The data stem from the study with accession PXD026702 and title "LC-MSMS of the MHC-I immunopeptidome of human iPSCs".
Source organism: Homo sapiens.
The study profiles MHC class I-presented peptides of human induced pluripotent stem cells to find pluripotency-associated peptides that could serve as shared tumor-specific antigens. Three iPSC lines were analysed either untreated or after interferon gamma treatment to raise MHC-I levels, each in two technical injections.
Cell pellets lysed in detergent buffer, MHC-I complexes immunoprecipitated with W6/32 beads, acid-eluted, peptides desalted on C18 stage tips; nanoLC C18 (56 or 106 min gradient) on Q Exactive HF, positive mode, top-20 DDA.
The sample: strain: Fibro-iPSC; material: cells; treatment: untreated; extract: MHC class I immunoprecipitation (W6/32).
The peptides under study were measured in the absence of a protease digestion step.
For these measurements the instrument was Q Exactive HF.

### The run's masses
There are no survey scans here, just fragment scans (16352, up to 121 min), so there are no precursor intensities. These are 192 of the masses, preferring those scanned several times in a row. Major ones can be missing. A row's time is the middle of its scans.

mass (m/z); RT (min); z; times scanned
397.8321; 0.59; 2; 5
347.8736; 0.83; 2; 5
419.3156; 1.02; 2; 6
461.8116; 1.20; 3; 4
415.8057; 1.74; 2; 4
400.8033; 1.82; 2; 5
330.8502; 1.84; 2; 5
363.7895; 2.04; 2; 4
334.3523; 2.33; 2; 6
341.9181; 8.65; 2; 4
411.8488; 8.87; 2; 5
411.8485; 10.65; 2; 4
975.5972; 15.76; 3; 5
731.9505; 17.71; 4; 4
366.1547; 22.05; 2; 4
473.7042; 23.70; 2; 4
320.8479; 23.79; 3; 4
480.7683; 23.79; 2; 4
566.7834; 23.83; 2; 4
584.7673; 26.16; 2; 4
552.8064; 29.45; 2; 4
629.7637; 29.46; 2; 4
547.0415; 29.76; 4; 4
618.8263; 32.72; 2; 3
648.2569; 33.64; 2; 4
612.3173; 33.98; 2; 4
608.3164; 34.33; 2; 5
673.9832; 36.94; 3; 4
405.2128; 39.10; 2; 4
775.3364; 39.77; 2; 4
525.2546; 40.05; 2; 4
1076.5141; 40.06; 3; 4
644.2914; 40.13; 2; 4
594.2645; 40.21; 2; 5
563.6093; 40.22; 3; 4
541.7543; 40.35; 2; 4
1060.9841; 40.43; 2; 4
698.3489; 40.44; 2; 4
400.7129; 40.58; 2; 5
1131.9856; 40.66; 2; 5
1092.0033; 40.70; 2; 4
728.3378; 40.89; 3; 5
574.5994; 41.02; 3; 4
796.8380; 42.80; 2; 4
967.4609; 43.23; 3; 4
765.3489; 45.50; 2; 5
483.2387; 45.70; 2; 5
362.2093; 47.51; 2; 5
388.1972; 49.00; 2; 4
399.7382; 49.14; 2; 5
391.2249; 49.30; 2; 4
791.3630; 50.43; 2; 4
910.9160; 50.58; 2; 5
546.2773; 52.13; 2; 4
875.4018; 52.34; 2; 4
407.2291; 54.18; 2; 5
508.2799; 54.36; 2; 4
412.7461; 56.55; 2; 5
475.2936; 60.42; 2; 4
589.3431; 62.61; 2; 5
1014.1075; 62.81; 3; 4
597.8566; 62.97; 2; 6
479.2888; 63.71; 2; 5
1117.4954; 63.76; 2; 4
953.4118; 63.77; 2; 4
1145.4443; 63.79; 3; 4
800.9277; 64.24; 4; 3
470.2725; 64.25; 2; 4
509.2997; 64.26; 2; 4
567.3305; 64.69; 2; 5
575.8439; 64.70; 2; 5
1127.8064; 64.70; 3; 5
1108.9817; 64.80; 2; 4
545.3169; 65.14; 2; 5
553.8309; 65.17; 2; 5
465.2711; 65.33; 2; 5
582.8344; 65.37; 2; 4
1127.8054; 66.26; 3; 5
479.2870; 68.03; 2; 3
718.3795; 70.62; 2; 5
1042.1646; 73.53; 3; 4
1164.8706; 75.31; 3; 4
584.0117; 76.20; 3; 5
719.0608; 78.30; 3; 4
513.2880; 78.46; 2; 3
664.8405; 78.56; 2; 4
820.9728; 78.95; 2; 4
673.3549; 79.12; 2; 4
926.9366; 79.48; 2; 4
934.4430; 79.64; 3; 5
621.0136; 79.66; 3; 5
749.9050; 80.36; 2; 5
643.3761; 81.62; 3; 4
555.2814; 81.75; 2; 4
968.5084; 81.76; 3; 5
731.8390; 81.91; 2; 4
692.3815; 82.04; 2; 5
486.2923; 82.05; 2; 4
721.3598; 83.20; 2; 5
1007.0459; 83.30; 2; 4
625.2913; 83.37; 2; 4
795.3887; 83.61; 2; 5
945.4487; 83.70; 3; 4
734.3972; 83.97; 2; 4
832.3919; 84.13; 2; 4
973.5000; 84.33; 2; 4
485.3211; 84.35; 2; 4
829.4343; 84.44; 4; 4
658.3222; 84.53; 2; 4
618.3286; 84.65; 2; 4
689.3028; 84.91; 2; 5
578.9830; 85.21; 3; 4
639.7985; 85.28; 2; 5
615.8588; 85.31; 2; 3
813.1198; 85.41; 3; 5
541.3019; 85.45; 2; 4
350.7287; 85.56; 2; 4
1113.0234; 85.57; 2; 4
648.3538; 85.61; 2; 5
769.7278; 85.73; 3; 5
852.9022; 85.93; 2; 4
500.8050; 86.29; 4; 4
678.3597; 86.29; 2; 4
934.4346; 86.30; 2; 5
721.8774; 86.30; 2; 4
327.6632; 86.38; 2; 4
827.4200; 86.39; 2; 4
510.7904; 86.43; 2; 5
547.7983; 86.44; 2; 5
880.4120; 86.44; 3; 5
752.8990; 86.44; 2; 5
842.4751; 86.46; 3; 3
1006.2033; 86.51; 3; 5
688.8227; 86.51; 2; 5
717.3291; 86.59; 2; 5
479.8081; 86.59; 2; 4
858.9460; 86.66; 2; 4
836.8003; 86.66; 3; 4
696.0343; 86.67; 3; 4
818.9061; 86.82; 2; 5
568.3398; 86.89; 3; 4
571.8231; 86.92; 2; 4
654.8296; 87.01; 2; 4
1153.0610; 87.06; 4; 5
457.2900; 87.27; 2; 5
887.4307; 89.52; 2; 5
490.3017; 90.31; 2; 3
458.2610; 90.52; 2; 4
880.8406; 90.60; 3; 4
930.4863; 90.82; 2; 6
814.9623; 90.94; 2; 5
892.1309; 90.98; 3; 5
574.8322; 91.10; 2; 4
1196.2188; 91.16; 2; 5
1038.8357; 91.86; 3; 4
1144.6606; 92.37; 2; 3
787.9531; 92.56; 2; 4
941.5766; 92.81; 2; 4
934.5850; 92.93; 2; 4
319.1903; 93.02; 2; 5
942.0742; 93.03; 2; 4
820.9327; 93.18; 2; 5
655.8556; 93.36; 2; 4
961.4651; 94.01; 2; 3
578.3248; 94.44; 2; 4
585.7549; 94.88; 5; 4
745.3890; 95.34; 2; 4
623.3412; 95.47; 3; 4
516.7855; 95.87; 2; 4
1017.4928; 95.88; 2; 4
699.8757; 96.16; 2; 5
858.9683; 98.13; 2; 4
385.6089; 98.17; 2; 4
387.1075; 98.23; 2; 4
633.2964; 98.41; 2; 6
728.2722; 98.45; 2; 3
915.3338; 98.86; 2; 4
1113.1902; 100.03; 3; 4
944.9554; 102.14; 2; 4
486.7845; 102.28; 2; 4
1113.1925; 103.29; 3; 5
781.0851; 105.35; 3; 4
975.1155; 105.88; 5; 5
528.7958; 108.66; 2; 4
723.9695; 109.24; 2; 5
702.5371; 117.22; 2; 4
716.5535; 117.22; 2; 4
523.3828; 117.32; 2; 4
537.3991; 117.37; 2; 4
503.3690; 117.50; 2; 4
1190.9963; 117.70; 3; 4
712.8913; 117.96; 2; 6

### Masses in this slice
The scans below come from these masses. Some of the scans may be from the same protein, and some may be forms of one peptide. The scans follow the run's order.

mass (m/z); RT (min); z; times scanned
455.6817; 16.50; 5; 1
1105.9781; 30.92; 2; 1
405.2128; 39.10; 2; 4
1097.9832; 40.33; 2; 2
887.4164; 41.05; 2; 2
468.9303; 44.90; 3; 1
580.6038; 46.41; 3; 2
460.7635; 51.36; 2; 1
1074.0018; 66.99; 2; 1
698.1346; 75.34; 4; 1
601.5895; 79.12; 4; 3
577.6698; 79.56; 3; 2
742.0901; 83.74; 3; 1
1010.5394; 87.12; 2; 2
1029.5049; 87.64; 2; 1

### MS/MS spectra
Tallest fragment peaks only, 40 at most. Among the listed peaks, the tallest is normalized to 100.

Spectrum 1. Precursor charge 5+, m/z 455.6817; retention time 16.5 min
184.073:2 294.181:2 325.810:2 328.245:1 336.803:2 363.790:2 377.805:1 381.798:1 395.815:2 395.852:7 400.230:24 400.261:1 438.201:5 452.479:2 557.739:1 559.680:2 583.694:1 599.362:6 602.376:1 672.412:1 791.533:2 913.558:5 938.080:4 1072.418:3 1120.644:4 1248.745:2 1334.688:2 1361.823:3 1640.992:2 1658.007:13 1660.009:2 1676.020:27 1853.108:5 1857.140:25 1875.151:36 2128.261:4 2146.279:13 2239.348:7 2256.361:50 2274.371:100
Best candidate: RKDAKSVKIKKNKDNVKFK
How sure: fairly confident, 90%
Could also be: none close
Source protein: Large ribosomal subunit protein eL38 (RPL38, P63173)
Peak labels: precursor 2274.371, y16 1875.151, y14 1676.020, y16-H2O 1857.140, b3 400.230, y14-H2O 1658.007, b5 599.362, b16 1853.108, b8 913.558, y16(2+) 938.080, b18 2128.261, y9 1120.644, y11 1361.823, y2 294.181, y10 1248.745, y11-H2O(2+) 672.412

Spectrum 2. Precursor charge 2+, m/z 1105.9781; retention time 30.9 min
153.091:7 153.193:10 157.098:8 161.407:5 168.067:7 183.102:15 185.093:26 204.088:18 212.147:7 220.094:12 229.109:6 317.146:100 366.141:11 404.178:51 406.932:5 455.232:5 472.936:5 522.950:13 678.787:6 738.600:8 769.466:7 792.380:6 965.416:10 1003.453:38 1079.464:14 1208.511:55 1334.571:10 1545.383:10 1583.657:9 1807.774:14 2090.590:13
Best candidate: FSEEGTGKENEPQQM[+15.9949]VSPSN
How sure: fairly confident, 90%
Could also be: none close
Source protein: Zinc finger protein 106 (ZNF106, Q9H2Y7)
Peak labels: y3 317.146, b11 1208.511, y4 404.178, y9 1003.453, int(SP) 185.093, b10 1079.464, b16 1807.774, y2 220.094, b9 965.416, int(SP-CO) 157.098

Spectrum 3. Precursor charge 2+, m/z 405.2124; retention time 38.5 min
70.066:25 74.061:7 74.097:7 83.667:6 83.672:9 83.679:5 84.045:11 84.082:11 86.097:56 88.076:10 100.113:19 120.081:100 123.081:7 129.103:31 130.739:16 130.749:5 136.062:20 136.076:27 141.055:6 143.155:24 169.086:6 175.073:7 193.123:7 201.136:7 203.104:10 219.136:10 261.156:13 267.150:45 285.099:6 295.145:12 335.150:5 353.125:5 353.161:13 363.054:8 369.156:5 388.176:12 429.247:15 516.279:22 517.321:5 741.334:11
Best candidate: none found

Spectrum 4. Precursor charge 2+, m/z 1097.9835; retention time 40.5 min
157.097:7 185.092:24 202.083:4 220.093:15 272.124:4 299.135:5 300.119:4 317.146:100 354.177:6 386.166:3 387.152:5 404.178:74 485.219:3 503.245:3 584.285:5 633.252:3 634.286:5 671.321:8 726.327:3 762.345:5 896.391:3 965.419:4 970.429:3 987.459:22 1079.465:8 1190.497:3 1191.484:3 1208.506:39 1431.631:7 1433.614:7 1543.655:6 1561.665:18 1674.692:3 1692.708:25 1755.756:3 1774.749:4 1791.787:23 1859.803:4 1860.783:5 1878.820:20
Compared with scan 2, the neutral mass is about 15.99 Da lighter. Recurring here: that scan's b9, b10, b11, y2, y3 and y4. Moved by the same mass: scan 2's b16 to 1791.787, y9 to 987.459.
Best candidate: FSEEGTGKENEPQQMVSPSN
How sure: fairly confident, 90%
Could also be: none close
Source protein: Zinc finger protein 106 (ZNF106, Q9H2Y7)
Peak labels: y3 317.146, y4 404.178, b11 1208.506, b15 1692.708, int(SP) 185.092, b16 1791.787, y9 987.459, b17 1878.820, b14 1561.665, y2 220.093, int(PQQMVS) 671.321, b10 1079.465, int(SP-CO) 157.097, b13 1433.614, b14-H2O 1543.655, int(PQQ) 354.177, int(PQQMV) 584.285, y7 762.345, y4-NH3 387.152, y3-H2O 299.135, y6 634.286, int(SPS) 272.124, b16-NH3 1774.749, y3-NH3 300.119, y2-H2O 202.083, b9 965.419, b16(2+) 896.391, y5 503.245, b15-H2O 1674.692, b11-H2O 1190.497, y9-NH3 970.429, b11-NH3 1191.484, y4-H2O 386.166, b6-H2O 633.252, int(PQQM) 485.219

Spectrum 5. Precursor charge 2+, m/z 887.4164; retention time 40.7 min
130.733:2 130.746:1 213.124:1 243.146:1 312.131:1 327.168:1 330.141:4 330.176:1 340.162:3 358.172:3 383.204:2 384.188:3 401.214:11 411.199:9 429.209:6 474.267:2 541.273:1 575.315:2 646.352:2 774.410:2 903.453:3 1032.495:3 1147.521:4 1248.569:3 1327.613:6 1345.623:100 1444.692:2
Best candidate: ASGGGVPTDEEQATGLER
How sure: confident, 99%
Could also be: none close
Source protein: Cytochrome c oxidase subunit 5B, mitochondrial (COX5B, P10606)
Peak labels: y12 1345.623, a6 401.214, b6-H2O 411.199, b6 429.209, y12-H2O 1327.613, y10 1147.521, b5 330.141, y9 1032.495, y11 1248.569, y8 903.453, int(QATG) 358.172, y13 1444.692, y6 646.352, y7 774.410, y5 575.315, y4 474.267, b5-H2O 312.131

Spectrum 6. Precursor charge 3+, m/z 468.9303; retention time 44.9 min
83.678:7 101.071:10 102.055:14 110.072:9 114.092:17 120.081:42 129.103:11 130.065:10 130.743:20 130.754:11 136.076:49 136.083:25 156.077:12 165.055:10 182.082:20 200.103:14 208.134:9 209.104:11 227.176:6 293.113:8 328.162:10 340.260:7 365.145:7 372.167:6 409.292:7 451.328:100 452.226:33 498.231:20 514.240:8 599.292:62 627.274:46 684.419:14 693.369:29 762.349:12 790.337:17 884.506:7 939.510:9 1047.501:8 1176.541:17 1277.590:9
Best candidate: AHYKLVPQQLAH
How sure: fairly confident, 90%
Could also be: none close
Source protein: Cytochrome c oxidase subunit 5B, mitochondrial (COX5B, P10606)
Peak labels: Imm-Y 136.076, y6 693.369, y1 156.077, b2 209.104, Imm-Q 101.071, Imm-H 110.072, b3 372.167

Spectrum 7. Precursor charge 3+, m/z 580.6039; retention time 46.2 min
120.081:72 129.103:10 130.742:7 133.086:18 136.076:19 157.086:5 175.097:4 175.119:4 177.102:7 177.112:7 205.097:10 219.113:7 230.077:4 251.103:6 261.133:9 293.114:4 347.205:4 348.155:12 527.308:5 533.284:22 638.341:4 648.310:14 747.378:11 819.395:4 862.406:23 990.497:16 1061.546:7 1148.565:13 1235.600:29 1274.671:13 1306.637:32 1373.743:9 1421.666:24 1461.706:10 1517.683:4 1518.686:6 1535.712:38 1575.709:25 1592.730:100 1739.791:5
Best candidate: FGNDASSAKDVDWTAR
How sure: confident, 99%
Could also be: none close
Source protein: Programmed cell death protein 2-like (PDCD2L, Q9BRP1)
Peak labels: y15 1592.730, Imm-F 120.081, y14 1535.712, y12 1306.637, y11 1235.600, y15-NH3 1575.709, y13 1421.666, y7 862.406, y4 533.284, y8 990.497, y5 648.310, y10 1148.565, y6 747.378, b2 205.097, y9 1061.546, a2 177.102, y14-NH3 1518.686, precursor 1739.791, int(ND) 230.077, y3 347.205, y1 175.119, y14-H2O 1517.683

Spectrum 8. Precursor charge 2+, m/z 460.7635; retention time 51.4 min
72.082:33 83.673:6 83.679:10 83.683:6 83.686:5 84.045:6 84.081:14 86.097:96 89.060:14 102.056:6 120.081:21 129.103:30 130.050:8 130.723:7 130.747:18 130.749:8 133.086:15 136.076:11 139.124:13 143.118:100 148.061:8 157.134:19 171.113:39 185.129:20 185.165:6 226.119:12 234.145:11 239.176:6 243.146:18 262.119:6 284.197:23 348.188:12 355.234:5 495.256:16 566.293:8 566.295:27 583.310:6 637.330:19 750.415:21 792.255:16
Best candidate: AVLAAFNKS
How sure: confident, 99%
Could also be: none close
Source protein: Golgi phosphoprotein 3-like (GOLPH3L, Q9H4A5)
Peak labels: a2 143.118, Imm-L/I 86.097, b2 171.113, Imm-V 72.082, b3 284.197, y7 750.415, Imm-F 120.081, int(LA) 185.129, y6 637.330, int(LA-CO) 157.134, int(NK) 243.146, y4 495.256, Imm-K-NH3 84.081, y3 348.188, y2 234.145, y5 566.293, int(FN) 262.119, b4 355.234

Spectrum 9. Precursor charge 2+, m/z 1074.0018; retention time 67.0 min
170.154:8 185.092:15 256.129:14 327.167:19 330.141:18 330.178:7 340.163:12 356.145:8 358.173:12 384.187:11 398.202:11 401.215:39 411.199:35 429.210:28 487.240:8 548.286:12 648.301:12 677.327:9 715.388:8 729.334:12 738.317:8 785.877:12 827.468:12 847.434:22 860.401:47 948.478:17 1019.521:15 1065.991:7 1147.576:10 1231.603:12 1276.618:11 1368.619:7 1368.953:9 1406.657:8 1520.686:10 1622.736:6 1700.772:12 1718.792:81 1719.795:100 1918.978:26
Against scan 5, the neutral mass is about 373.17 Da heavier. The peaks in common include scan 5's b5 and b6. Moved by the same mass: that scan's y4 to 847.434 (y7 here), y5 to 948.478 (y8 here), y6 to 1019.521 (y9 here), y7 to 1147.576 (y10 here), y8 to 1276.618 (y11 here).
Best candidate: ASGGGVPTDEEQATGLEREIM
How sure: confident, 99%
Could also be: none close
Source protein: Cytochrome c oxidase subunit 5B, mitochondrial (COX5B, P10606)
Peak labels: y15 13C 1719.795, y15 1718.792, a6 401.215, b6-H2O 411.199, b6 429.210, y7 847.434, b5 330.141, y8 948.478, y9 1019.521, y4 548.286, int(QATG) 358.173, y15-H2O 1700.772, y11 1276.618, y10 1147.576, y13 1520.686, y5 677.327

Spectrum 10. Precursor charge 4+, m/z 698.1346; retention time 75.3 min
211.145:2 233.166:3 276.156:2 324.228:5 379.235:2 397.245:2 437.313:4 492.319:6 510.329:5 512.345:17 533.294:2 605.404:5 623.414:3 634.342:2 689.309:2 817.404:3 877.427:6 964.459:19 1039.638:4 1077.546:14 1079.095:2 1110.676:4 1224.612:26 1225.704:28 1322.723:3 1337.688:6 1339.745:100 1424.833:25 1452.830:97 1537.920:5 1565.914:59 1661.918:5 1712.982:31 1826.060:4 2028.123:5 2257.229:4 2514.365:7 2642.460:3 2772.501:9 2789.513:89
Best candidate: VRRQATTIIADNIIFLSDQTKEKE
How sure: confident, 99%
Could also be: none close
Source protein: Single-stranded DNA-binding protein, mitochondrial (SSBP1, Q04837)
Peak labels: b12 1339.745, b13 1452.830, precursor 2789.513, b14 1565.914, b15 1712.982, b11 1225.704, y10 1224.612, a13 1424.833, y8 964.459, y9 1077.546, b22 2514.365, y11 1337.688, y7 877.427, a14 1537.920, b18 2028.123, b20 2257.229, b16 1826.060, b9 1039.638, b10 1110.676, b23 2642.460, b12-NH3 1322.723, y2 276.156, y5 634.342, y4 533.294

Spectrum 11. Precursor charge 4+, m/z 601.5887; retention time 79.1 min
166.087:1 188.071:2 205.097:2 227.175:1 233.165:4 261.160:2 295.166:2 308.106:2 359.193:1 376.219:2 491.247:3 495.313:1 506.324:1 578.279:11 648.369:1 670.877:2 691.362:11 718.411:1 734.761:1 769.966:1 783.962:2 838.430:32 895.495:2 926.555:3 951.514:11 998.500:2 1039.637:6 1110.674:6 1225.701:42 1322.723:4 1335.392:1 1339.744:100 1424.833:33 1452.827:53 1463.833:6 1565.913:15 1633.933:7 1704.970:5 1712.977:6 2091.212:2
Relative to scan 10, this peptide measures about 386.18 Da lighter. Recurring here: scan 10's b9, b10, b11, b12, b13, b14 and b15. Moved by the same mass: that scan's y7 to 491.247 (y4 here), y8 to 578.279 (y5 here), y9 to 691.362 (y6 here), y10 to 838.430 (y7 here), y11 to 951.514 (y8 here).
Best candidate: VRRQATTIIADNIIFLSDQTK
How sure: confident, 99%
Could also be: none close
Source protein: Single-stranded DNA-binding protein, mitochondrial (SSBP1, Q04837)
Peak labels: b12 1339.744, b13 1452.827, b11 1225.701, a13 1424.833, y7 838.430, b14 1565.913, y5 578.279, y8 951.514, y6 691.362, b10 1110.674, b9 1039.637, b15 1712.977, b12-NH3 1322.723, int(IF-CO) 233.165, b8 926.555, y4 491.247, int(IF) 261.160, y3 376.219, b13-NH3(2+) 718.411, y3-NH3 359.193, int(II) 227.175

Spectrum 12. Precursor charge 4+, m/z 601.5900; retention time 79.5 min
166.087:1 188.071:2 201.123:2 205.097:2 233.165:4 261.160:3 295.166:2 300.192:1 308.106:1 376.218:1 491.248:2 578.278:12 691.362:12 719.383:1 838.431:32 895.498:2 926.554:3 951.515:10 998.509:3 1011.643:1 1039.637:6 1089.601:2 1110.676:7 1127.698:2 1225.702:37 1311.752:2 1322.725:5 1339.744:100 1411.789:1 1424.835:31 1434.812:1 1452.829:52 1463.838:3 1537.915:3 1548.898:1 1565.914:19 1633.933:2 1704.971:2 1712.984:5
Same precursor as scan 11 and at about the same time. The peaks in common include that scan's b14, b15, y3, y4, y5, y6, y7 and y8.
Best candidate: VRRQATTIIADNIIFLSDQTK
How sure: confident, 99%
Could also be: none close
Source protein: Single-stranded DNA-binding protein, mitochondrial (SSBP1, Q04837)
Peak labels: b12 1339.744, b13 1452.829, b11 1225.702, y7 838.431, a13 1424.835, b14 1565.914, y5 578.278, y6 691.362, y8 951.515, b10 1110.676, b9 1039.637, b15 1712.984, b12-NH3 1322.725, int(IF-CO) 233.165, b8 926.554, int(IF) 261.160, a14 1537.915, a12 1311.752, int(LS) 201.123, y4 491.248, b13-H2O 1434.812, y3 376.218, a9 1011.643, b14-NH3 1548.898

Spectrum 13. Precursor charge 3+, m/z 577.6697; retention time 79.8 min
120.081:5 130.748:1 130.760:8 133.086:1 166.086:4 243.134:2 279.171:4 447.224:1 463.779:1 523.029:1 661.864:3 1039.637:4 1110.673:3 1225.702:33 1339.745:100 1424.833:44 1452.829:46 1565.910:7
Against scan 11, this peptide measures about 672.34 Da lighter. Recurring here: scan 11's b9, b10, b11, b12, b13 and b14. Shifted by that mass: scan 11's y7 to 166.086 (y1 here), y8 to 279.171 (y2 here).
Best candidate: VRRQATTIIADNIIF
How sure: confident, 99%
Could also be: none close
Source protein: Single-stranded DNA-binding protein, mitochondrial (SSBP1, Q04837)
Peak labels: b12 1339.745, b13 1452.829, a13 1424.833, b11 1225.702, b14 1565.910, Imm-F 120.081, y1 166.086, y2 279.171, b9 1039.637, b10 1110.673, b12-NH3(2+) 661.864, b8(2+) 463.779

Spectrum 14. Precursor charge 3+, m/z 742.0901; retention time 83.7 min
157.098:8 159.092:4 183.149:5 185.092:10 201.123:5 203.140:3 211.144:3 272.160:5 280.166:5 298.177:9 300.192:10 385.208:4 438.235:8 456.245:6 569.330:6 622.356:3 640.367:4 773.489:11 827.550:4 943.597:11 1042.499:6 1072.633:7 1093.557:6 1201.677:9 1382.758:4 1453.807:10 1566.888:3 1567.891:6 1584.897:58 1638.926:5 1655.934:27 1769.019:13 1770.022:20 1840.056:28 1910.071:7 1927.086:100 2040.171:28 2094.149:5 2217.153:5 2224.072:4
Best candidate: SPISALAPTGKEEGLSTRLLAL
How sure: confident, 99%
Could also be: none close
Source protein: Vesicle-associated membrane protein-associated protein B/C (VAPB, O95292)
Peak labels: y19 1927.086, y15 1584.897, y20 2040.171, y18 1840.056, y16 1655.934, y17 13C 1770.022, y17 1769.019, y7 773.489, y9 943.597, b2 185.092, y11 1201.677, b3 298.177, b5-H2O 438.235, a2 157.098, y10 1072.633, y19-NH3 1910.071, y15-H2O 13C 1567.891, b6 569.330, b5 456.245, int(IS) 201.123, b3-H2O 280.166, int(PI-CO) 183.149, int(ISA) 272.160, b7 640.367, b4 385.208, b7-H2O 622.356, int(PI) 211.144, y15-H2O 1566.888, y2 203.140

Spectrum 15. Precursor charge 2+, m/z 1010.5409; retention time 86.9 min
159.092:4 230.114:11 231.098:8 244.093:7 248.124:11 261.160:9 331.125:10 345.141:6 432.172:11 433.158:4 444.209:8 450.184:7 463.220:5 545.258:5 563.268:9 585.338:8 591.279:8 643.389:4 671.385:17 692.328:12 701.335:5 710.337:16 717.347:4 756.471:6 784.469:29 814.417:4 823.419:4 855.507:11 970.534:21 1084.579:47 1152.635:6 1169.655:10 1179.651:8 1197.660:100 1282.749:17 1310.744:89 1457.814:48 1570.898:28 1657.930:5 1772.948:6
Best candidate: RQATTIIADNIIFLSDQT
How sure: confident, 99%
Could also be: none close
Source protein: Single-stranded DNA-binding protein, mitochondrial (SSBP1, Q04837)
Peak labels: b11 1197.660, b12 1310.744, b13 1457.814, b10 1084.579, b7 784.469, b14 1570.898, b9 970.534, b6 671.385, a12 1282.749, y6 710.337, y6-H2O 692.328, b8 855.507, y4-H2O 432.172, y2-H2O 230.114, y2 248.124, int(SDQ) 331.125, int(IF) 261.160, y5 563.268, y2-NH3 231.098, int(LSDQ) 444.209, b11-H2O 1179.651, y4 450.184, int(DQ) 244.093, a7 756.471, y3-H2O 345.141, b16 1772.948, b15 1657.930, y5-H2O 545.258, int(FLSD) 463.220, a6 643.389, y4-NH3 433.158, y7 823.419

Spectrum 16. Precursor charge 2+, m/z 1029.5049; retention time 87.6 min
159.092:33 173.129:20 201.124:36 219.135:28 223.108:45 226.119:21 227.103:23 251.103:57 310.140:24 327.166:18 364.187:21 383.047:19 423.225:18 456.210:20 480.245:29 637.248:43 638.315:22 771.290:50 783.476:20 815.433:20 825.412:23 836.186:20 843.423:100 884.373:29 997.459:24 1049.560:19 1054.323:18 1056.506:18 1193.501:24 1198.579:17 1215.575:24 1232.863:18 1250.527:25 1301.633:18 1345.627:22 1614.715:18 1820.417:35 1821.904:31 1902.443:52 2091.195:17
Best candidate: SYLGPPDLPTNNNDDLLSL
How sure: tentative, 60%
Could also be: none close
Source protein: Zinc finger MIZ domain-containing protein 2 (ZMIZ2, Q8NF64), if the peptide is right
Peak labels: b8 843.423, b2 251.103, a2 223.108, y2-H2O 201.124, y2 219.135, int(PPD) 310.140, y11 1215.575, b8-H2O 825.412, int(PDLPTN) 638.315, b3 364.187, a8 815.433, int(PPDL) 423.225, y11-NH3 1198.579

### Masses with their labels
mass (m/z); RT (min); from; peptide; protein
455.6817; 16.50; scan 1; RKDAKSVKIKKNKDNVKFK; RPL38
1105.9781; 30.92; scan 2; FSEEGTGKENEPQQM[+15.9949]VSPSN; ZNF106
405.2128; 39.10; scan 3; unknown; -
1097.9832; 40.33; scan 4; FSEEGTGKENEPQQMVSPSN; ZNF106
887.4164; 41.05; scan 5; ASGGGVPTDEEQATGLER; COX5B
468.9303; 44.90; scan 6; AHYKLVPQQLAH; COX5B
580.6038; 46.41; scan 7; FGNDASSAKDVDWTAR; PDCD2L
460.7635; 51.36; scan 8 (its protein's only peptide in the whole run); AVLAAFNKS; GOLPH3L (rests on one peptide)
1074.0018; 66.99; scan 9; ASGGGVPTDEEQATGLEREIM; COX5B
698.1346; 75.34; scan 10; VRRQATTIIADNIIFLSDQTKEKE; SSBP1
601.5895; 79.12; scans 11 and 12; VRRQATTIIADNIIFLSDQTK; SSBP1
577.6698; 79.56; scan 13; VRRQATTIIADNIIF; SSBP1
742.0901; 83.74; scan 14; SPISALAPTGKEEGLSTRLLAL; VAPB
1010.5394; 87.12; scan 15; RQATTIIADNIIFLSDQT; SSBP1
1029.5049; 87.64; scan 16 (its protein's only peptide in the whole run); SYLGPPDLPTNNNDDLLSL (uncertain); ZMIZ2, if the peptide is right (rests on one peptide)

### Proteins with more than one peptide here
- Scans 5, 6 and 9: 3 peptides of Cytochrome c oxidase subunit 5B, mitochondrial (COX5B, P10606). These scans cover residues 32-52 and 118-129 of its 129 residues.
- Scans 10, 11, 12, 13 and 15: 4 peptides of Single-stranded DNA-binding protein, mitochondrial (SSBP1, Q04837). These scans cover residues 125-148 of its 148 residues.